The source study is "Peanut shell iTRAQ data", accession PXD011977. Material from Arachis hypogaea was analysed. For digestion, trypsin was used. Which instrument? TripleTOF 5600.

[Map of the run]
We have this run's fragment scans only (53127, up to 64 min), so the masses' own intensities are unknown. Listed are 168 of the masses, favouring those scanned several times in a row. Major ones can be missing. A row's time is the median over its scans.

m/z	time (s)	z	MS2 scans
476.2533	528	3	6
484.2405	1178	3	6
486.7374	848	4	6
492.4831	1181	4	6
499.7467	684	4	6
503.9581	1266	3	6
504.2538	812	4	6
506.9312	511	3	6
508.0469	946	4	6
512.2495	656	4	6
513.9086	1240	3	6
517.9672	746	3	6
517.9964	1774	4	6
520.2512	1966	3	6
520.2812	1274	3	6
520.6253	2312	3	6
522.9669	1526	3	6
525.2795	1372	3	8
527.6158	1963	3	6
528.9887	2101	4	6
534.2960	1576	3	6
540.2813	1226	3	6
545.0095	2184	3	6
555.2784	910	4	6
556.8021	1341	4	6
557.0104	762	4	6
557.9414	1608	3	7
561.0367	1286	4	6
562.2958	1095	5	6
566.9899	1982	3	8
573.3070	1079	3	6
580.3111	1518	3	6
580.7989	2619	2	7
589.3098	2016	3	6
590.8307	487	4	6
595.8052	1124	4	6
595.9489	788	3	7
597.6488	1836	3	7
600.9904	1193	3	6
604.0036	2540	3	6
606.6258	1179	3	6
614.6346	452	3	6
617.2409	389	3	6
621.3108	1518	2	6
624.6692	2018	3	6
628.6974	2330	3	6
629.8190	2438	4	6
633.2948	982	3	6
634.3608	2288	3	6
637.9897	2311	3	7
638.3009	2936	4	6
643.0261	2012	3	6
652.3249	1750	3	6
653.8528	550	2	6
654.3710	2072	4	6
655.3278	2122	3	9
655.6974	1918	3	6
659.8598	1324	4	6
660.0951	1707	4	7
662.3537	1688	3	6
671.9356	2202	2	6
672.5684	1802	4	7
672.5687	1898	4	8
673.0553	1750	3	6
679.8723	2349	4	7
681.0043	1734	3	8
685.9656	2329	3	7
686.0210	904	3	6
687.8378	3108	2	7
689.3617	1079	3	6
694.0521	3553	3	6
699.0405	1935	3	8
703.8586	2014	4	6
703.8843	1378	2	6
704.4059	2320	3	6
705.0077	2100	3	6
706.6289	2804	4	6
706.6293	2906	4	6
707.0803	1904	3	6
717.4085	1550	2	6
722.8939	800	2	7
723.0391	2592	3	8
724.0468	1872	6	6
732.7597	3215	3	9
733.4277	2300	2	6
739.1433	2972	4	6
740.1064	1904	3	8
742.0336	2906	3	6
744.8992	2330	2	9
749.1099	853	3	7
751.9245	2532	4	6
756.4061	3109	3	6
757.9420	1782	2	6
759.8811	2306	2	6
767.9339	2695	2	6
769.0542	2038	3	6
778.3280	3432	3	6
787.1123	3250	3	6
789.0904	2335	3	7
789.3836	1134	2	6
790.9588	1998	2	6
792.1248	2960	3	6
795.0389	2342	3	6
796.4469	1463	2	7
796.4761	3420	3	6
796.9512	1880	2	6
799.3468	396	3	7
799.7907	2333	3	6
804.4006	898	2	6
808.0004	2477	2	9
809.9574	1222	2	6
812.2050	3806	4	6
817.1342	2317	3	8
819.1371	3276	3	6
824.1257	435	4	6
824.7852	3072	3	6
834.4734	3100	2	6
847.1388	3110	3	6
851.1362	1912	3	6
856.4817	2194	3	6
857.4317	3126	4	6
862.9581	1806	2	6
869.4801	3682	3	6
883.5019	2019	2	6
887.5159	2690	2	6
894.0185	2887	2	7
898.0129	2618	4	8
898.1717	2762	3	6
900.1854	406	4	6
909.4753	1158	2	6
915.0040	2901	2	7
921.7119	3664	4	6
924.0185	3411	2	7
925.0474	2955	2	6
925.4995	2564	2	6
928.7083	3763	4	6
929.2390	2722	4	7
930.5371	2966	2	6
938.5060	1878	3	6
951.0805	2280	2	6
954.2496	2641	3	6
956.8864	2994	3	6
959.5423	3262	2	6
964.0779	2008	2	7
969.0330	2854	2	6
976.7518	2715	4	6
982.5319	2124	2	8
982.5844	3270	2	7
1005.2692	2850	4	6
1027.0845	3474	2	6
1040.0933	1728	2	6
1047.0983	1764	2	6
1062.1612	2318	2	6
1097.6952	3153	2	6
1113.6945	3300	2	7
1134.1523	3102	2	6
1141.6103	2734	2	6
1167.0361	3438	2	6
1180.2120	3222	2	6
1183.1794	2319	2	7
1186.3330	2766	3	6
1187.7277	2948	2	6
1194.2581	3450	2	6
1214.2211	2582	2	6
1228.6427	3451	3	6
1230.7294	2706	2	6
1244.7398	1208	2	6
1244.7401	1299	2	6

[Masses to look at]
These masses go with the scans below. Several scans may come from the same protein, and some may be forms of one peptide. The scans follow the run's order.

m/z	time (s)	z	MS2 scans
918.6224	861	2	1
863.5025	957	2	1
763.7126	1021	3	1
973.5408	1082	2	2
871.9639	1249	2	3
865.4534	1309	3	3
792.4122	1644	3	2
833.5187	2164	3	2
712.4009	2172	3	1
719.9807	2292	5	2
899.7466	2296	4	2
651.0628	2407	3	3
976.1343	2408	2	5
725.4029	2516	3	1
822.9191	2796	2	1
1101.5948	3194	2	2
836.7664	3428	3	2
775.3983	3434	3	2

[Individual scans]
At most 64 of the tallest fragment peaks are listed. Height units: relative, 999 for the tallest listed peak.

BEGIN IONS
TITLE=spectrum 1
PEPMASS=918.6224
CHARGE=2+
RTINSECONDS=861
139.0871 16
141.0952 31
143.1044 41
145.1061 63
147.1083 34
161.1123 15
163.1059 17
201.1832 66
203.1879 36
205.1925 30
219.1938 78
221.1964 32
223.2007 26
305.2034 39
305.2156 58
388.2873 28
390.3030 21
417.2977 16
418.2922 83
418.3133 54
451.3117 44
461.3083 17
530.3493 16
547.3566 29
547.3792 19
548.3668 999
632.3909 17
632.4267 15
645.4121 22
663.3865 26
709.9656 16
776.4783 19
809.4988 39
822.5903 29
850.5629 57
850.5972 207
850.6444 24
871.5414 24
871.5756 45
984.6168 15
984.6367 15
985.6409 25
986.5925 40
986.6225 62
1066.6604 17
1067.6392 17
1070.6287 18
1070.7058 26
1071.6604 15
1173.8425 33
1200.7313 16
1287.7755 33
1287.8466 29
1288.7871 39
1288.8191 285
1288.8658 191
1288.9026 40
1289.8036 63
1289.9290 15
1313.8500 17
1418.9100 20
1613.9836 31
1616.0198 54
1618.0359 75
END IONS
Assignments: y1+ +K[iTRAQ8plex] 451.3117, y2+ +P 548.3668, y3+ +D 663.3865, y4+ +I 776.4783, y6+ +PI 986.6225, y7+ +K[iTRAQ8plex] 1418.9100, y7++ 709.9656, b1+ +[iTRAQ8plex]-I 418.2922, b2+ +K[iTRAQ8plex] 850.5972, b6+ 1288.8658, y5-H2O+ 871.5414, a1+ 390.3030, a2+ 822.5903
Candidates, best first: {"[iTRAQ8plex]-IK[iTRAQ8plex]PIIDPK[iTRAQ8plex]": "98%"}
Protein: Enoyl reductase (ER) domain-containing protein (Ahy_B06g085054, A0A444YTE4)

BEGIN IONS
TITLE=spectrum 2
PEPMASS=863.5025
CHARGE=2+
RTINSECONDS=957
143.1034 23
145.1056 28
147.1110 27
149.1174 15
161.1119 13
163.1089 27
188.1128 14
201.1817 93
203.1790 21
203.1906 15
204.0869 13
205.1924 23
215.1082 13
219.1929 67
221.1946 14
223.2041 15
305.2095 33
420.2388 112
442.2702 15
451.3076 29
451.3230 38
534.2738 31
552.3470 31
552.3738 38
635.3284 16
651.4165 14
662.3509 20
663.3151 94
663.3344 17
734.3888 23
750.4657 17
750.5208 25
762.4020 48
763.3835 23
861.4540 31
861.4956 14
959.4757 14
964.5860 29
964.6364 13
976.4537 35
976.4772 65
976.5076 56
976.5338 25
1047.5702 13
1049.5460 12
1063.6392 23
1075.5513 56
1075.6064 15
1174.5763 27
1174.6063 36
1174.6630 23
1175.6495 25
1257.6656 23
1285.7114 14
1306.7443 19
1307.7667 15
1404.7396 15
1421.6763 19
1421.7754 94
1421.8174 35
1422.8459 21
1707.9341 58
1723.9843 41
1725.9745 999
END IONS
Assignments: y1+ +K[iTRAQ8plex] 451.3230, y2+ +T 552.3738, y6+ 964.5860, y7+ +V 1063.6392, y9+ +NE 1306.7443, b1+ +[iTRAQ8plex]-D 420.2388, b2+ +N 534.2738, b3+ +E 663.3344, b4+ +V 762.4020, b5+ +V 861.4540, b6+ +D 976.4772, b7+ +V 1075.5513, b8+ +V 1174.6063, b6-NH3+ 959.4757, b9-H2O+ 1257.6656, a3+ 635.3284, p+ 1725.9745, tag ion 305.2095
Candidates, best first: {"[iTRAQ8plex]-DNEVVDVVTK[iTRAQ8plex]": "99%"}
Protein: Inosine-5'-monophosphate dehydrogenase (Ahy_A02g006598, A0A445EAD2)

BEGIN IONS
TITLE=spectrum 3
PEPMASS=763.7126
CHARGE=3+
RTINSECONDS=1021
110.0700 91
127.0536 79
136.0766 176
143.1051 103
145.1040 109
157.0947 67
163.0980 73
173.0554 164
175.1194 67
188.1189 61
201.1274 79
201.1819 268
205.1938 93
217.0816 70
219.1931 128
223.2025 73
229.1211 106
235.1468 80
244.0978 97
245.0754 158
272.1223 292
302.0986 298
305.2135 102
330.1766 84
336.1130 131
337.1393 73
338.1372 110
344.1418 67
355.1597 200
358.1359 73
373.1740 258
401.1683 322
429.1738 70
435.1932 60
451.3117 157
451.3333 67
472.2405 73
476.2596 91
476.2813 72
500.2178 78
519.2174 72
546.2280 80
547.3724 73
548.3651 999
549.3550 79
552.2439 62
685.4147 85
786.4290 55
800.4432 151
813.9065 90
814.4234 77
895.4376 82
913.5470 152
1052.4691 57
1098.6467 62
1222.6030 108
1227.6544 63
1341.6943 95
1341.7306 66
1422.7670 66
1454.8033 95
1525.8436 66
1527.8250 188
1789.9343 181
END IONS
Assignments: y1+ +K[iTRAQ8plex] 451.3117, y2+ +P 548.3651, y3+ +H 685.4147, y4+ +D 800.4432, y5+ +L 913.5470, y8+ +ENA 1227.6544, y9+ +N 1341.6943, y10+ +I 1454.8033, y12++ +GD 813.9065, y13+ +Y 1789.9343, y13++ 895.4376, b2+ +VG 157.0947, b3+ +D 272.1223, b4+ +E 401.1683, int GDE 302.0986, int DEV 344.1418, int NEN 358.1359, imm H 110.0700, imm Y 136.0766
Candidates, best first: {"VGDEVYGDINENALDHPK[iTRAQ8plex]": "99%"}
Protein: Enoyl reductase (ER) domain-containing protein (Ahy_B06g085054, A0A444YTE4)

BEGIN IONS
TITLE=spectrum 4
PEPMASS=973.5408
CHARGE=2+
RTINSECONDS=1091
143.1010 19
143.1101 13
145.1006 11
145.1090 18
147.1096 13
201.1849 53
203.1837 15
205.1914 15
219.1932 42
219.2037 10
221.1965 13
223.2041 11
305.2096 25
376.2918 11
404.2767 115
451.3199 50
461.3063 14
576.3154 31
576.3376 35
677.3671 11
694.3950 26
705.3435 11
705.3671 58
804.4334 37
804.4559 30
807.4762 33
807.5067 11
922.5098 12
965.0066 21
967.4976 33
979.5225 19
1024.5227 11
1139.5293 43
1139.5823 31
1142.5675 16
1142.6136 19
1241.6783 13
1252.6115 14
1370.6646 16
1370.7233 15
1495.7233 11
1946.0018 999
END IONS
Assignments: y1+ +K[iTRAQ8plex] 451.3199, y3+ +NE 694.3950, y4+ +I 807.4762, y5+ +D 922.5098, y6+ +G 979.5225, y7+ +Y 1142.6136, y8+ +V 1241.6783, y9+ +E 1370.7233, b1+ +[iTRAQ8plex]-V 404.2767, b2+ +G 461.3063, b3+ +D 576.3376, b4+ +E 705.3671, b5+ +V 804.4334, b6+ +Y 967.4976, b7+ +G 1024.5227, b8+ +D 1139.5293, b9+ +I 1252.6115, b11+ +NE 1495.7233, y3-NH3+ 677.3671, a1+ 376.2918, p-NH3++ 965.0066, tag ion 305.2096
Candidates, best first: {"[iTRAQ8plex]-VGDEVYGDINEK[iTRAQ8plex]": "99%"}
Protein: a variant or close relative of Enoyl reductase (ER) domain-containing protein (Ahy_B06g085054, A0A444YTE4)

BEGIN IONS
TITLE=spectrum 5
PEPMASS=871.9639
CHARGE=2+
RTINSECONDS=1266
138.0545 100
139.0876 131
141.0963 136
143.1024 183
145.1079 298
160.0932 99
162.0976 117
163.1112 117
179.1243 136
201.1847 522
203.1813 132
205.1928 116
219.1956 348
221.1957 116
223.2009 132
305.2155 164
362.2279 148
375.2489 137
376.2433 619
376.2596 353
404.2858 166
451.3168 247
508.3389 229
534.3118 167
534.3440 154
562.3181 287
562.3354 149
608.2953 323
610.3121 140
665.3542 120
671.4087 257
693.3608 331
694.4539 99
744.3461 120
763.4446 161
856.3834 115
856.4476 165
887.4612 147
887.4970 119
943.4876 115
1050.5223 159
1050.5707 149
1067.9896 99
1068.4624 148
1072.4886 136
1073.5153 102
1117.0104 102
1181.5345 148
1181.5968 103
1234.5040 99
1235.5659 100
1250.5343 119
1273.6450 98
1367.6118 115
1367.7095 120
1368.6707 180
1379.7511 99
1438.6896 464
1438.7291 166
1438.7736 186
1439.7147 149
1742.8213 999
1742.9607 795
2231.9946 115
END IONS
Assignments: y1+ +K[iTRAQ8plex] 451.3168, y2+ +G 508.3389, y3+ +Y 671.4087, y5+ +SE 887.4612, y6+ +Y 1050.5223, y7+ +M 1181.5968, b1+ +[iTRAQ8plex]-A 376.2433, b2+ +W 562.3354, b3+ +M 693.3608, b4+ +Y 856.4476, b6+ +SE 1072.4886, b7+ +Y 1235.5659, a2+ 534.3440
Candidates, best first: {"[iTRAQ8plex]-AWMYSEYGK[iTRAQ8plex]": "99%"}
Protein: Enoyl reductase (ER) domain-containing protein (Ahy_B06g085054, A0A444YTE4)

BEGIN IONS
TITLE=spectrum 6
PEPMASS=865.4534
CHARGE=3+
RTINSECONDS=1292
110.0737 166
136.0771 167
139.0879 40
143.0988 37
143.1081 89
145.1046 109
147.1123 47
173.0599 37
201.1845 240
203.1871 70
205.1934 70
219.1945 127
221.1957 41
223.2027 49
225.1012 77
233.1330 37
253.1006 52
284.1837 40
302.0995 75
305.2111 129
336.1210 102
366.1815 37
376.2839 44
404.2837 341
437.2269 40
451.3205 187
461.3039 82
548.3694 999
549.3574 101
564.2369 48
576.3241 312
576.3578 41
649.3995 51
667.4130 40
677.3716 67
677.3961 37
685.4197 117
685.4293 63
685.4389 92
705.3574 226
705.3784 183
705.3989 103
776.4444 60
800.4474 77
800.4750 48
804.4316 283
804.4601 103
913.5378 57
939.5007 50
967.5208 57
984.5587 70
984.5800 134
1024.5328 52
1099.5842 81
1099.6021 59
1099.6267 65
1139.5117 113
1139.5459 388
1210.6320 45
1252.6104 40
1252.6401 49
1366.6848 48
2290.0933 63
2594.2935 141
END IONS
Against scan 3, the neutral mass is about 305.22 Da heavier. The peaks in common include scan 3's y1+, y2+, y3+, y4+ and y5+.
Assignments: y1+ +K[iTRAQ8plex] 451.3205, y2+ +P 548.3694, y3+ +H 685.4293, y4+ +D 800.4474, y5+ +L 913.5378, y6+ +A 984.5800, y7+ +N[Deamidated] 1099.6021, b1+ +[iTRAQ8plex]-V 404.2837, b2+ +G 461.3039, b3+ +D 576.3241, b4+ +E 705.3784, b5+ +V 804.4316, b6+ +Y 967.5208, b7+ +G 1024.5328, b8+ +D 1139.5459, b9+ +I 1252.6401, b10+ +N 1366.6848, y8-H2O+ 1210.6320, a1+ 376.2839, a5+ 776.4444, int GDE 302.0995, int YGD 336.1210, imm H 110.0737, imm Y 136.0771, tag ion 305.2111
Candidates, best first: {"[iTRAQ8plex]-VGDEVYGDINEN[Deamidated]ALDHPK[iTRAQ8plex]": "90%", "[iTRAQ8plex]-VGDEVYGDINENALDHPK[iTRAQ8plex] selected as M+1": "5%"}
Protein: Enoyl reductase (ER) domain-containing protein (Ahy_B06g085054, A0A444YTE4)

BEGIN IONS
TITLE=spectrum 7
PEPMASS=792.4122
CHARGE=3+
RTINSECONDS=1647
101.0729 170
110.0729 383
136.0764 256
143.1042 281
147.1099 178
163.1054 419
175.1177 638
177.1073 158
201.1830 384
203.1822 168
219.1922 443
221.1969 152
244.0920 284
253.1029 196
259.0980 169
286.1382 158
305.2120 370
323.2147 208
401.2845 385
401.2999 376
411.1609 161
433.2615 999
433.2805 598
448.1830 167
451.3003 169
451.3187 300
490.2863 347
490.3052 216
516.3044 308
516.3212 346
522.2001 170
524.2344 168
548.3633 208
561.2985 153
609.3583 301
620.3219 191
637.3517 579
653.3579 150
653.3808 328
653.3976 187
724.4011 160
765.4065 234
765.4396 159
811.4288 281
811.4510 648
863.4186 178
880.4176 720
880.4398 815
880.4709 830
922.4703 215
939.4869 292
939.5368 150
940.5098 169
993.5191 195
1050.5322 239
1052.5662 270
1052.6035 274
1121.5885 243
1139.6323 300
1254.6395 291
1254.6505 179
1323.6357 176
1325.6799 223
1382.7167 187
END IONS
Assignments: y1+ +R 175.1177, y3+ +LL 401.2845, y4+ +D 516.3212, y5+ +H 653.3808, y6+ +A 724.4011, y7+ +S 811.4510, y8+ +Q 939.4869, y9+ +L 1052.5662, y10+ +S 1139.6323, y11+ +N[Deamidated] 1254.6395, y12+ +A 1325.6799, y13+ +G 1382.7167, b1+ +[iTRAQ8plex]-Q 433.2615, b2+ +G 490.2863, b3+ +F 637.3517, b4+ +Q 765.4065, b5+ +D 880.4398, b6+ +I 993.5191, b7+ +G 1050.5322, b8+ +A 1121.5885, b10+ +N[Deamidated]S 1323.6357, y8-NH3+ 922.4703, y10-H2O++ 561.2985, b3-NH3+ 620.3219, b5-NH3+ 863.4186, a3+ 609.3583, int QD 244.0920, int DIG 286.1382, int SAHD 411.1609, int GFQD 448.1830, imm H 110.0729, tag ion 305.2120
Candidates, best first: {"[iTRAQ8plex]-QGFQDIGAN[Deamidated]SLQSAHDLLR": "85%", "[iTRAQ8plex]-QGFQDIGANSLQSAHDLLR selected as M+1": "5%"}
Protein: Inosine-5'-monophosphate dehydrogenase (Ahy_A02g006598, A0A445EAD2)

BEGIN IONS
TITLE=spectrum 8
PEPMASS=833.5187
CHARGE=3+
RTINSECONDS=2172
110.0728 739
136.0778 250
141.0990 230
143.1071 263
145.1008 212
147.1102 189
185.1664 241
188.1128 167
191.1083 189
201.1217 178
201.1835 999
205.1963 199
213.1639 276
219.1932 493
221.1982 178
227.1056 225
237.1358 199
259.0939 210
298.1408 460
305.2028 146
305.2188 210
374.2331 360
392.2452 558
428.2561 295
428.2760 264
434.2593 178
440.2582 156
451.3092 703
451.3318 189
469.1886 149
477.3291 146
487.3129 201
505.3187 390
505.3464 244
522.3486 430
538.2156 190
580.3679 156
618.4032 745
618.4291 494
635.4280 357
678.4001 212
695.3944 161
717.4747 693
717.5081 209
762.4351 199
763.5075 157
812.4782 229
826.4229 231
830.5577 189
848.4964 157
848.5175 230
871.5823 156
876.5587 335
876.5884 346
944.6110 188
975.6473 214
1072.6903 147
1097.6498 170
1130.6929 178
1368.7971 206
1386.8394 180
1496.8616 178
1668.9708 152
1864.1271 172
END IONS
Assignments: y1+ +K[iTRAQ8plex] 451.3092, y2+ +A 522.3486, y3+ +L 635.4280, y4+ +Q 763.5075, y5+ +I 876.5884, y6+ +V 975.6473, y15+ 1668.9708, b1+ +[iTRAQ8plex]-S 392.2452, b2+ +I 505.3187, b3+ +L 618.4032, b4+ +V 717.4747, b5+ +L 830.5577, b7+ +GG 944.6110, b13+ 1386.8394, b14++ +H 762.4351, b17+ +VIQ 1864.1271, b2-H2O+ 487.3129, b13-H2O+ 1368.7971, a2+ 477.3291, imm H 110.0728
Candidates, best first: {"[iTRAQ8plex]-SILVLGGAGGVGTHVIQLAK[iTRAQ8plex]": "99%"}
Protein: Enoyl reductase (ER) domain-containing protein (Ahy_B06g085054, A0A444YTE4)

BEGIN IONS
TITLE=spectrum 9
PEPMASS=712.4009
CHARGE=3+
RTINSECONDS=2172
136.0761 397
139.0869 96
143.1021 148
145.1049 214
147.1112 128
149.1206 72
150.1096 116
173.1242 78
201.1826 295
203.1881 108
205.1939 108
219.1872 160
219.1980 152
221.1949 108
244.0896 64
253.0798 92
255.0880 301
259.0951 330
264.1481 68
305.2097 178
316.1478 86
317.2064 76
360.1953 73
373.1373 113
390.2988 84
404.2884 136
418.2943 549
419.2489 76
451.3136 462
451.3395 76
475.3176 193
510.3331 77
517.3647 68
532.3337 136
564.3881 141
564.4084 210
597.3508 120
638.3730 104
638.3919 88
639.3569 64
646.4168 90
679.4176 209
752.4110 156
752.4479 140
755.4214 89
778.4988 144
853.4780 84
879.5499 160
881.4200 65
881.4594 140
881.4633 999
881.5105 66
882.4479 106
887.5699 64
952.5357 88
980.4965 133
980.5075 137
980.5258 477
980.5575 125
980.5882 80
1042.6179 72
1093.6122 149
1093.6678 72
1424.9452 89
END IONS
Assignments: y1+ +K[iTRAQ8plex] 451.3136, y2+ +L 564.4084, y3+ +D 679.4176, y4+ +V 778.4988, y5+ +T 879.5499, y6+ +Y 1042.6179, b1+ +[iTRAQ8plex]-I 418.2943, b2+ +G 475.3176, b3+ +Y 638.3730, b4+ +N 752.4110, b5+ +E 881.4633, b6+ +V 980.5258, b7+ +I 1093.6122, a1+ 390.2988, a6+ 952.5357, int NE 244.0896, int TVD 316.1478, imm Y 136.0761, tag ion 305.2097
Candidates, best first: {"[iTRAQ8plex]-IGYNEVIYTVDLK[iTRAQ8plex]": "99%"}
Protein: SCP2 domain-containing protein (Ahy_B06g086022, A0A444YWH7)

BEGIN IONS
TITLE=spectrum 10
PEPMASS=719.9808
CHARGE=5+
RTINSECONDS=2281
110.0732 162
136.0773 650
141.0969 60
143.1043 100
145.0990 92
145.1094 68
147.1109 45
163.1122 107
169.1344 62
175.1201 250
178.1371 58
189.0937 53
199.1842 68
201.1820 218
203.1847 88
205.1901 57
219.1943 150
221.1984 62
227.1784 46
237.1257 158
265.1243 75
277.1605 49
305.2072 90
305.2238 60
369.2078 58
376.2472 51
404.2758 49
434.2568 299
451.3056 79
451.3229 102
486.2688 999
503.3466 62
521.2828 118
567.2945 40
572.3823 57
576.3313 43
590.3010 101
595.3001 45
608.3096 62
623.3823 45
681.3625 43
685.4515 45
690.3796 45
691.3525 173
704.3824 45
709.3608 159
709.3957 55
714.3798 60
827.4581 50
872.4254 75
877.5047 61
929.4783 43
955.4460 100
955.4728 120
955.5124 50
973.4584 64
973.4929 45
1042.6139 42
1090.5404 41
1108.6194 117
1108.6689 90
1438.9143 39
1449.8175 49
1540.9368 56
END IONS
Assignments: y1+ +R 175.1201, y4+ +PVD 486.2688, y6+ +ID 714.3798, y7+ +L 827.4581, y10+ +PAL 1108.6194, y11+ +K[iTRAQ8plex] 1540.9368, b1+ +[iTRAQ8plex]-E 434.2568, b2+ +S 521.2828, b3+ +S 608.3096, b4+ +T 709.3608, b5+ +Y 872.4254, b6+ +T 973.4929, b3-H2O+ 590.3010, b4-H2O+ 691.3525, b6-H2O+ 955.4728, imm H 110.0732, imm Y 136.0773
Candidates, best first: {"[iTRAQ8plex]-ESSTYTYLLADASHPDK[iTRAQ8plex]PALLIDPVDR": "90%"}
Protein: persulfide dioxygenase (Ahy_A07g037014, A0A445CHM7)

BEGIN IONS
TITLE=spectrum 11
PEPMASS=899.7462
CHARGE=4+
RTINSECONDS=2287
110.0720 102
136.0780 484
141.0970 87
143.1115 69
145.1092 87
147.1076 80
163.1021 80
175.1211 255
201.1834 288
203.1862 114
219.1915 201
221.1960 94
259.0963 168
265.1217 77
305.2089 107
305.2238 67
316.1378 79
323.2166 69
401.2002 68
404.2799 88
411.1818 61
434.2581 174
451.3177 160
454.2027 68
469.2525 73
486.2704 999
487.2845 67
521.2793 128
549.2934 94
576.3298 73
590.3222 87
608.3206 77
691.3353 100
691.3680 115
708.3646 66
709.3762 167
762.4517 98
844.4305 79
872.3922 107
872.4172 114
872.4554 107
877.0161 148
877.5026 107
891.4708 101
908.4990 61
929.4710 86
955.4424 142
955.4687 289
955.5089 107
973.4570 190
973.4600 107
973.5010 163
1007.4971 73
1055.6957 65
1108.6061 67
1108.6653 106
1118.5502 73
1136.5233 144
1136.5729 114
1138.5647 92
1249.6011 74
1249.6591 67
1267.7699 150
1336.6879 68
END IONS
The same neutral mass as scan 10, in a different charge state and at about the same time. Shared peaks include scan 10's b1+, b2+, b3+, b4+, b5+, y1+ and y4+.
Assignments: y1+ +R 175.1211, y4+ +PVD 486.2704, y13++ 877.0161, b1+ +[iTRAQ8plex]-E 434.2581, b2+ +S 521.2793, b3+ +S 608.3206, b4+ +T 709.3762, b5+ +Y 872.4172, b6+ +T 973.4600, b7+ +Y 1136.5233, b8+ +L 1249.6011, y11-NH3++ 762.4517, y18-H2O++ 1108.6061, b4-H2O+ 691.3680, b6-H2O+ 955.4687, b7-H2O+ 1118.5502, imm H 110.0720, imm Y 136.0780
Candidates, best first: {"[iTRAQ8plex]-ESSTYTYLLADASHPDK[iTRAQ8plex]PALLIDPVDR": "90%"}
Protein: persulfide dioxygenase (Ahy_A07g037014, A0A445CHM7)

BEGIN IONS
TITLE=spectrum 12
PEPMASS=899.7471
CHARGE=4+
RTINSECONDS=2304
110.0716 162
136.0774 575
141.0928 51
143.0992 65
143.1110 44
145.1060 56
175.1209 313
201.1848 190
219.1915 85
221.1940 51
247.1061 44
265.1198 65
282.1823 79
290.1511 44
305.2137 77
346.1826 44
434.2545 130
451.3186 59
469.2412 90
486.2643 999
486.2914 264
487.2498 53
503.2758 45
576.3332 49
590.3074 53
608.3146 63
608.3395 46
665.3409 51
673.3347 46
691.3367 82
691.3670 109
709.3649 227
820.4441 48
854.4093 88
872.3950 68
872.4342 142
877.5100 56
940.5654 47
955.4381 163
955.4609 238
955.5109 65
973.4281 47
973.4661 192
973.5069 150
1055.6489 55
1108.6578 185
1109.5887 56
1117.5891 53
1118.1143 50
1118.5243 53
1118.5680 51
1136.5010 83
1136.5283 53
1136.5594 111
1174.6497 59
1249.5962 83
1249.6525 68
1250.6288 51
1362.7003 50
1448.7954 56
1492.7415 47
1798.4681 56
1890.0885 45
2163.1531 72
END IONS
Same precursor as scan 11 and at about the same time. Shared peaks include that scan's b1+, b3+, b4+, b5+, b6+, b7+, y1+ and y4+.
Assignments: y1+ +R 175.1209, y2+ +D 290.1511, y4+ +PV 486.2643, y10+ 1108.6578, y14+ 1890.0885, y17+ +DAS 2163.1531, y18++ +A 1117.5891, b1+ +[iTRAQ8plex]-E 434.2545, b3+ +SS 608.3146, b4+ +T 709.3649, b5+ +Y 872.4342, b6+ +T 973.4661, b7+ +Y 1136.5283, b9+ +LL 1362.7003, y4-NH3+ 469.2412, b2-H2O+ 503.2758, b3-H2O+ 590.3074, b4-H2O+ 691.3670, b5-H2O+ 854.4093, b6-H2O+ 955.4609, b7-H2O+ 1118.5243, int PAL 282.1823, imm H 110.0716, imm Y 136.0774, tag ion 305.2137
Candidates, best first: {"[iTRAQ8plex]-ESSTYTYLLADASHPDK[iTRAQ8plex]PALLIDPVDR": "99%"}
Protein: persulfide dioxygenase (Ahy_A07g037014, A0A445CHM7)

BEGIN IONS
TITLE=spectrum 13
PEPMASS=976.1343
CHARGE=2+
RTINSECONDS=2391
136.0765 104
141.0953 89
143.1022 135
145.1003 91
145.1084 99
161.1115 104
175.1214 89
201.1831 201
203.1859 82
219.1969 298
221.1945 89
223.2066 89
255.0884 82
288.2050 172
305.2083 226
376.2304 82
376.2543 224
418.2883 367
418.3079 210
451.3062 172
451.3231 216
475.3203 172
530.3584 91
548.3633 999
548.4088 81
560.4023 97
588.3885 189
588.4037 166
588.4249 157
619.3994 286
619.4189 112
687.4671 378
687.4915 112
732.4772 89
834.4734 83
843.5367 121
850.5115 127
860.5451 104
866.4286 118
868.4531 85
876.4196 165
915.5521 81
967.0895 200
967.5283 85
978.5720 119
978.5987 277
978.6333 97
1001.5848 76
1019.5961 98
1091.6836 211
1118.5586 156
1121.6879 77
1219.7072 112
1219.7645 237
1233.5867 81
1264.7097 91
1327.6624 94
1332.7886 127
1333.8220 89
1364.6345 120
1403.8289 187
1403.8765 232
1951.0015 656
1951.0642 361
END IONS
Assignments: y1+ +K[iTRAQ8plex] 451.3231, y2+ +P 548.3633, y3+ +A 619.3994, y5+ +QI 860.5451, b2+ +[iTRAQ8plex]-IG 475.3203, b3+ +L 588.4037, b4+ +V 687.4671, b6+ +YQ 978.5987, b7+ +I 1091.6836, b10+ +QIA 1403.8765, y2-H2O+ 530.3584, y5-NH3+ 843.5367, a3+ 560.4023, p-H2O++ 967.0895, imm Y 136.0765
Candidates, best first: {"[iTRAQ8plex]-IGLVYQIQIAPK[iTRAQ8plex]": "99%"}
Protein: SCP2 domain-containing protein (Ahy_B06g086022, A0A444YWH7)

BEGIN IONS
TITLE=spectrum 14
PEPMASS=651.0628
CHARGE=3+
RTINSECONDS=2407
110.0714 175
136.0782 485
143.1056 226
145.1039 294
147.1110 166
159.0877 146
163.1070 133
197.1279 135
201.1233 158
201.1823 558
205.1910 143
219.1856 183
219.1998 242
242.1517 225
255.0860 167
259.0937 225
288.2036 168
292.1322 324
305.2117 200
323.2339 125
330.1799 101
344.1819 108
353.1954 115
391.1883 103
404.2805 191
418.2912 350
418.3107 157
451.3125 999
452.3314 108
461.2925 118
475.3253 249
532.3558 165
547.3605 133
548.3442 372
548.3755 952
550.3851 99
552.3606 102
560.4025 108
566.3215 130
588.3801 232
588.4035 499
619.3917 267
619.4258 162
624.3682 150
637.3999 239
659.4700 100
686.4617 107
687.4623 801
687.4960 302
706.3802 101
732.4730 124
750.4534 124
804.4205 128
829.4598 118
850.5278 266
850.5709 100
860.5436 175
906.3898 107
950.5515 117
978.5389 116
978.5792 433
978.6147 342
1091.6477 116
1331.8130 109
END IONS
Same neutral mass as scan 13, in a different charge state and at about the same time. Recurring here: that scan's b2+, b3+, b4+, b6+, y1+, y2+, y3+ and y5+.
Assignments: y1+ +K[iTRAQ8plex] 451.3125, y2+ +P 548.3755, y3+ +A 619.3917, y4+ +I 732.4730, y5+ +Q 860.5436, b1+ +[iTRAQ8plex]-I 418.2912, b2+ +G 475.3253, b3+ +L 588.4035, b4+ +V 687.4623, b5+ +Y 850.5278, b6+ +Q 978.5792, b7+ +I 1091.6477, y8-NH3++ 624.3682, a3+ 560.4025, a4+ 659.4700, imm Y 136.0782, tag ion 305.2117
Candidates, best first: {"[iTRAQ8plex]-IGLVYQIQIAPK[iTRAQ8plex]": "99%"}
Protein: SCP2 domain-containing protein (Ahy_B06g086022, A0A444YWH7)

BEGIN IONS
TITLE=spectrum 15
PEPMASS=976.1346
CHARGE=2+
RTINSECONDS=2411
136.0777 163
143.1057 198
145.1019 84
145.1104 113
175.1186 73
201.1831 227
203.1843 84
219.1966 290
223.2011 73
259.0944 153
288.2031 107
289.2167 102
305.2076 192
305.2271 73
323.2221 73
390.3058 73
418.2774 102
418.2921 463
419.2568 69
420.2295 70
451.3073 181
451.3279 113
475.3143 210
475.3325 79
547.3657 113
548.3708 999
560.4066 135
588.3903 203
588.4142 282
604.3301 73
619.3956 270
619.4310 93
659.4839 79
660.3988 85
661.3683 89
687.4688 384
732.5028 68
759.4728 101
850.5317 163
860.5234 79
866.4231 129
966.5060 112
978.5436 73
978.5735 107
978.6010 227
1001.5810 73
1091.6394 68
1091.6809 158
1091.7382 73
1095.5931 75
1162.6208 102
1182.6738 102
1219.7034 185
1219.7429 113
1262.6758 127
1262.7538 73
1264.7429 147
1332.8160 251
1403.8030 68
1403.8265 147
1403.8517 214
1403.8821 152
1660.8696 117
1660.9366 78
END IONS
The same precursor as scan 13 and at about the same time. Shared peaks include scan 13's b2+, b4+, b6+, b7+, b10+ and y2+.
Assignments: y2+ +PK[iTRAQ8plex] 548.3708, y4+ +IA 732.5028, y8+ 1264.7429, b1+ +[iTRAQ8plex]-I 418.2921, b2+ +G 475.3143, b4+ +LV 687.4688, b5+ +Y 850.5317, b6+ +Q 978.6010, b7+ +I 1091.6809, b8+ +Q 1219.7429, b9+ +I 1332.8160, b10+ +A 1403.8517, a1+ 390.3058, a3+ 560.4066, imm Y 136.0777
Candidates, best first: {"[iTRAQ8plex]-IGLVYQIQIAPK[iTRAQ8plex]": "99%"}
Protein: SCP2 domain-containing protein (Ahy_B06g086022, A0A444YWH7)

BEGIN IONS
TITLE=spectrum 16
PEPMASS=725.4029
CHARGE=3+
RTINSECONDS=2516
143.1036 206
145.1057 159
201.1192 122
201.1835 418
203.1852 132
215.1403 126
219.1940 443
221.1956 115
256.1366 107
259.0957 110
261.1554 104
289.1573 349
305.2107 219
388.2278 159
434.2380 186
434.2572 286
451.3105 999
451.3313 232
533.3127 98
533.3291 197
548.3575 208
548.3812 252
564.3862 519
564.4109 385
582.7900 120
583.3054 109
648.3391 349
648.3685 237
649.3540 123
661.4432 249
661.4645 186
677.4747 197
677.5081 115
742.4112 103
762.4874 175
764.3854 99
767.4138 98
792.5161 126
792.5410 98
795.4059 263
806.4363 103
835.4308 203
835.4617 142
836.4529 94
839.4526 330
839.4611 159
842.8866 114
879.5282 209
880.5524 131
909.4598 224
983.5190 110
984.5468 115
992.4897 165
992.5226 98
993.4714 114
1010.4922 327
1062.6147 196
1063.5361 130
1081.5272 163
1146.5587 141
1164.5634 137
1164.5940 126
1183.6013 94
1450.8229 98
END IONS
Assignments: y1+ +K[iTRAQ8plex] 451.3105, y2+ +L 564.3862, y3+ +I 677.4747, y5+ +SD 879.5282, b2+ +[iTRAQ8plex]-EV 533.3127, b3+ +D 648.3391, b4+ +F 795.4059, b6+ +NT 1010.4922, b7+ +A 1081.5272, b6-H2O+ 992.4897, b6-NH3+ 993.4714, b8-H2O+ 1164.5634, a4+ 767.4138
Candidates, best first: {"[iTRAQ8plex]-EVDFNTATLSDILK[iTRAQ8plex]": "99%"}
Protein: DEK-C domain-containing protein (Ahy_B03g063975, A0A444ZYK0)

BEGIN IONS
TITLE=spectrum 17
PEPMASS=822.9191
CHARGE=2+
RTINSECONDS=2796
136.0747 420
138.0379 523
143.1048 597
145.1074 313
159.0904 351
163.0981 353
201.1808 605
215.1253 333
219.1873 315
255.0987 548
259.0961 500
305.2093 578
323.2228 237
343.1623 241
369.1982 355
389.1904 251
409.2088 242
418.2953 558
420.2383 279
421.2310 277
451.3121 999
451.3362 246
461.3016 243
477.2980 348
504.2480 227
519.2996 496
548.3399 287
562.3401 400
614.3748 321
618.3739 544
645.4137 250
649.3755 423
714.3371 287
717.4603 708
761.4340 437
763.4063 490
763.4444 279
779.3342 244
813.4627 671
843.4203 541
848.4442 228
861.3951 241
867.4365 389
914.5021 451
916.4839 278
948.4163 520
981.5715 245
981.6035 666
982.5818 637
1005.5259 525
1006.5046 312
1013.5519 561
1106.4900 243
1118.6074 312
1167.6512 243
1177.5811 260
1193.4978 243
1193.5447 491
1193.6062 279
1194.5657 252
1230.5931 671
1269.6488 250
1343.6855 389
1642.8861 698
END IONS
Assignments: none made
Candidates, best first: not identified

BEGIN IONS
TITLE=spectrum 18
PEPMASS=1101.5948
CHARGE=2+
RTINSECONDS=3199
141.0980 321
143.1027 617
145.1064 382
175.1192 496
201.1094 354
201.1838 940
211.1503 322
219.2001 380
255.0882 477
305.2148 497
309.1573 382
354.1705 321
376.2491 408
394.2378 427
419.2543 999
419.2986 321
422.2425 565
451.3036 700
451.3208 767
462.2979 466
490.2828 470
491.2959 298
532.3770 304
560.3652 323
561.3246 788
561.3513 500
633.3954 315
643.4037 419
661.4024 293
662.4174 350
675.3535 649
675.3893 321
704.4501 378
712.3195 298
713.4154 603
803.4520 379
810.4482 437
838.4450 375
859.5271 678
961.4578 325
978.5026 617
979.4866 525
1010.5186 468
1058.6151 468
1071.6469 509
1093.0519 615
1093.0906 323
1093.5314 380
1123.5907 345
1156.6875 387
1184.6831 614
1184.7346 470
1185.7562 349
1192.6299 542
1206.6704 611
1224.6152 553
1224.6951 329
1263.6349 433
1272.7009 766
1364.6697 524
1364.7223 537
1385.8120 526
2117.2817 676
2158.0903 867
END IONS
Assignments: y1+ +R 175.1192, y7+ 978.5026, y9+ +LT 1192.6299, y10+ +A 1263.6349, y11+ +T 1364.7223, b1+ +[iTRAQ8plex]-N 419.2543, b3+ +AA 561.3246, b5+ +NY 838.4450, b7+ +TA 1010.5186, b8+ +L 1123.5907, y7-NH3+ 961.4578, a2+ 462.2979, p-NH3++ 1093.0519, tag ion 305.2148
Candidates, best first: {"[iTRAQ8plex]-NAANYTALTPMWFLER": "99%"}
Protein: Acetate/butyrate--CoA ligase AAE7, peroxisomal (Ahy_A01g001052, A0A445ELW5)

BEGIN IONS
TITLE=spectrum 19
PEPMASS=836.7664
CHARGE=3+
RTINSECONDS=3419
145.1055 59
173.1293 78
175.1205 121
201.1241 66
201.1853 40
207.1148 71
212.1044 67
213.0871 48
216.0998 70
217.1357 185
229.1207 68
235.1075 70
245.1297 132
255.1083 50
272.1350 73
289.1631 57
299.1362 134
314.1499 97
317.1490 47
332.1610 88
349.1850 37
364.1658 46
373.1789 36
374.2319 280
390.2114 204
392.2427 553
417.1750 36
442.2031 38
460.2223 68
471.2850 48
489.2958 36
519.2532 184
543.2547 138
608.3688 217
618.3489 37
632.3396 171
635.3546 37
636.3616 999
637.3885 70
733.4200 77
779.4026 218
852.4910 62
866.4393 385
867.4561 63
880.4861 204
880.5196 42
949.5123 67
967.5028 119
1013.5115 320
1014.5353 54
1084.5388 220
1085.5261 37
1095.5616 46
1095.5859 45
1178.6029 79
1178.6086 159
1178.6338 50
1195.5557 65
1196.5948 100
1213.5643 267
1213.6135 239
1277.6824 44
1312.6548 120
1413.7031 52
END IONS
Assignments: y1+ +R 175.1205, y2+ +N 289.1631, y3+ +T 390.2114, y4+ +E 519.2532, y5+ +L 632.3396, y6+ +F 779.4026, y7+ +S 866.4393, y8+ +F 1013.5115, y9+ +A 1084.5388, y10+ +E 1213.5643, y11+ +V 1312.6548, y12+ +T 1413.7031, b1+ +[iTRAQ8plex]-S 392.2427, b2+ +P 489.2958, b3+ +F 636.3616, b4+ +P 733.4200, b5+ +F 880.4861, b6+ +S 967.5028, b7+ +Q 1095.5859, y2-NH3+ 272.1350, y3-NH3+ 373.1789, y10-H2O+ 1195.5557, b2-H2O+ 471.2850, b3-H2O+ 618.3489, b6-H2O+ 949.5123, b8-H2O+ 1178.6086, b9-H2O+ 1277.6824, a3+ 608.3688, a5+ 852.4910, int TV-CO 173.1293, int TV 201.1241, int FS-CO 207.1148, int SQ 216.0998, int PF-CO 217.1357, int VE 229.1207, int FS 235.1075, int PF 245.1297, int PFS-H2O 314.1499, int PFS 332.1610, int PFSQ 460.2223
Candidates, best first: {"[iTRAQ8plex]-SPFPFSQTVEAFSFLETNR": "99%"}
Protein: Enoyl reductase (ER) domain-containing protein (Ahy_B06g085054, A0A444YTE4)

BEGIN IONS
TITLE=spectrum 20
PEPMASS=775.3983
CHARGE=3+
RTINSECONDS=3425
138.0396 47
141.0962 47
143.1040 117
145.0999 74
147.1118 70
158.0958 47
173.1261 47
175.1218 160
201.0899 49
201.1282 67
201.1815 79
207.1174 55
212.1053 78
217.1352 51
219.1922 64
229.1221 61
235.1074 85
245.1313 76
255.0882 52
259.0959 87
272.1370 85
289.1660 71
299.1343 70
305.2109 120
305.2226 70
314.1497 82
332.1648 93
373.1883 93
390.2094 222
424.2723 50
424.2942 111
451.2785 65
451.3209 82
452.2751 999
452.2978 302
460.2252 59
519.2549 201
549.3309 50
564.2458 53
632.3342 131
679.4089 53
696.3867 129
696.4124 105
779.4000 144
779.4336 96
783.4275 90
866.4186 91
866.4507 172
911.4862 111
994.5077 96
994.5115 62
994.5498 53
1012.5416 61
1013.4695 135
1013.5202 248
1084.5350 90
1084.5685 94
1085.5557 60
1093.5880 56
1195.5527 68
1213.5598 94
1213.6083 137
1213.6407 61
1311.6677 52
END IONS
Relative to scan 19, the neutral mass is about 184.10 Da lighter. Shared peaks include scan 19's y2+, y3+, y4+, y5+, y6+, y7+, y8+ and y9+. Shifted by that mass: that scan's b7+ to 911.4862 (b5+ here).
Assignments: y1+ +R 175.1218, y2+ +N 289.1660, y3+ +T 390.2094, y4+ +E 519.2549, y5+ +L 632.3342, y6+ +F 779.4000, y7+ +S 866.4507, y8+ +F 1013.5202, y9+ +A 1084.5350, y10+ +E 1213.6083, b1+ +[iTRAQ8plex]-F 452.2751, b2+ +P 549.3309, b3+ +F 696.4124, b4+ +S 783.4275, b5+ +Q 911.4862, b6+ +T 1012.5416, b9+ +VEA 1311.6677, y2-NH3+ 272.1370, y3-NH3+ 373.1883, y10-H2O+ 1195.5527, b6-H2O+ 994.5115, b7-H2O+ 1093.5880, a1+ 424.2942, int FS 235.1074, tag ion 305.2109
Candidates, best first: {"[iTRAQ8plex]-FPFSQTVEAFSFLETNR": "99%"}
Protein: Enoyl reductase (ER) domain-containing protein (Ahy_B06g085054, A0A444YTE4)

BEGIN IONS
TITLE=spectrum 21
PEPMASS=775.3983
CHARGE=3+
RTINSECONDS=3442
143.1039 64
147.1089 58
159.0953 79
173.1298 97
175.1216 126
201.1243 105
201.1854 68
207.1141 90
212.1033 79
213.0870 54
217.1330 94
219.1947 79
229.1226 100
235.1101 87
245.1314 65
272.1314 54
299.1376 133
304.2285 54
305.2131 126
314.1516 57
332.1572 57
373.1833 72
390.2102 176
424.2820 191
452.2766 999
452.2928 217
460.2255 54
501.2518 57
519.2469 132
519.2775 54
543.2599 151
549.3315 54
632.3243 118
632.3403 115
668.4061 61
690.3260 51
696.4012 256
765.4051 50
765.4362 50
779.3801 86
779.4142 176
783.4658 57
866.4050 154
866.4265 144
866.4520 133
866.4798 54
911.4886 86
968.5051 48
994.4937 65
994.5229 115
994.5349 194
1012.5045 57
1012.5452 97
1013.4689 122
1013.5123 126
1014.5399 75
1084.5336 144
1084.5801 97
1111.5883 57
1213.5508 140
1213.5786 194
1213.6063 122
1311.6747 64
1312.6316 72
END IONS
The same precursor as scan 20 and at about the same time. Recurring here: scan 20's b9+, y1+, y3+, y4+, y5+, y6+, y8+ and y9+.
Assignments: y1+ +R 175.1216, y3+ +TN 390.2102, y4+ +E 519.2469, y5+ +L 632.3403, y6+ +F 779.4142, y7+ +S 866.4265, y8+ +F 1013.5123, y9+ +A 1084.5336, y10+ +E 1213.5786, y11+ +V 1312.6316, b1+ +[iTRAQ8plex]-F 452.2766, b2+ +P 549.3315, b3+ +F 696.4012, b5+ +SQ 911.4886, b6+ +T 1012.5452, b7+ +V 1111.5883, b9+ +EA 1311.6747, y2-NH3+ 272.1314, y3-NH3+ 373.1833, b4-H2O+ 765.4362, b6-H2O+ 994.5349, a1+ 424.2820, a3+ 668.4061, int TV 201.1243, int PFS 332.1572, tag ion 305.2131
Candidates, best first: {"[iTRAQ8plex]-FPFSQTVEAFSFLETNR": "99%"}
Protein: Enoyl reductase (ER) domain-containing protein (Ahy_B06g085054, A0A444YTE4)

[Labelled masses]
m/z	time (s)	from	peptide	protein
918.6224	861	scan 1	[iTRAQ8plex]-IK[iTRAQ8plex]PIIDPK[iTRAQ8plex]	Enoyl reductase (ER) domain-containing protein (A0A444YTE4)
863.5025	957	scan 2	[iTRAQ8plex]-DNEVVDVVTK[iTRAQ8plex]	Inosine-5'-monophosphate dehydrogenase (A0A445EAD2)
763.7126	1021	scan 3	VGDEVYGDINENALDHPK[iTRAQ8plex]	Enoyl reductase (ER) domain-containing protein (A0A444YTE4)
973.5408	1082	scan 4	[iTRAQ8plex]-VGDEVYGDINEK[iTRAQ8plex]	a variant or close relative of Enoyl reductase (ER) domain-containing protein (A0A444YTE4)
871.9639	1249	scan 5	[iTRAQ8plex]-AWMYSEYGK[iTRAQ8plex]	Enoyl reductase (ER) domain-containing protein (A0A444YTE4)
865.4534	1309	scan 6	[iTRAQ8plex]-VGDEVYGDINEN[Deamidated]ALDHPK[iTRAQ8plex]	Enoyl reductase (ER) domain-containing protein (A0A444YTE4)
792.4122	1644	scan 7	[iTRAQ8plex]-QGFQDIGAN[Deamidated]SLQSAHDLLR	Inosine-5'-monophosphate dehydrogenase (A0A445EAD2)
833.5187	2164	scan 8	[iTRAQ8plex]-SILVLGGAGGVGTHVIQLAK[iTRAQ8plex]	Enoyl reductase (ER) domain-containing protein (A0A444YTE4)
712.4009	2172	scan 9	[iTRAQ8plex]-IGYNEVIYTVDLK[iTRAQ8plex]	SCP2 domain-containing protein (A0A444YWH7)
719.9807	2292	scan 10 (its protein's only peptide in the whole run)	[iTRAQ8plex]-ESSTYTYLLADASHPDK[iTRAQ8plex]PALLIDPVDR	persulfide dioxygenase (A0A445CHM7) (rests on one peptide)
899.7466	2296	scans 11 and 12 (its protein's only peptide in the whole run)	[iTRAQ8plex]-ESSTYTYLLADASHPDK[iTRAQ8plex]PALLIDPVDR	persulfide dioxygenase (A0A445CHM7) (rests on one peptide)
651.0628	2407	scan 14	[iTRAQ8plex]-IGLVYQIQIAPK[iTRAQ8plex]	SCP2 domain-containing protein (A0A444YWH7)
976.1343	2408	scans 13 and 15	[iTRAQ8plex]-IGLVYQIQIAPK[iTRAQ8plex]	SCP2 domain-containing protein (A0A444YWH7)
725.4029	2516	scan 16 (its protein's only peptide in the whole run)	[iTRAQ8plex]-EVDFNTATLSDILK[iTRAQ8plex]	DEK-C domain-containing protein (A0A444ZYK0) (rests on one peptide)
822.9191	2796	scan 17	not assigned	-
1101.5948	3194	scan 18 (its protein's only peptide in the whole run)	[iTRAQ8plex]-NAANYTALTPMWFLER	Acetate/butyrate--CoA ligase AAE7, peroxisomal (A0A445ELW5) (rests on one peptide)
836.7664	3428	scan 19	[iTRAQ8plex]-SPFPFSQTVEAFSFLETNR	Enoyl reductase (ER) domain-containing protein (A0A444YTE4)
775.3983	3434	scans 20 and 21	[iTRAQ8plex]-FPFSQTVEAFSFLETNR	Enoyl reductase (ER) domain-containing protein (A0A444YTE4)

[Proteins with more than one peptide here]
- Scans 1, 3, 4, 5, 6, 8, 19, 20 and 21: 7 peptides of Enoyl reductase (ER) domain-containing protein (Ahy_B06g085054, A0A444YTE4) or of its close relatives.
- Scans 2 and 7: 2 peptides of Inosine-5'-monophosphate dehydrogenase (Ahy_A02g006598, A0A445EAD2). These scans cover residues 202-211 and 455-473 of its 600 residues.
- Scans 9, 13, 14 and 15: 2 peptides of SCP2 domain-containing protein (Ahy_B06g086022, A0A444YWH7). These scans cover residues 33-44 and 46-58 of its 125 residues.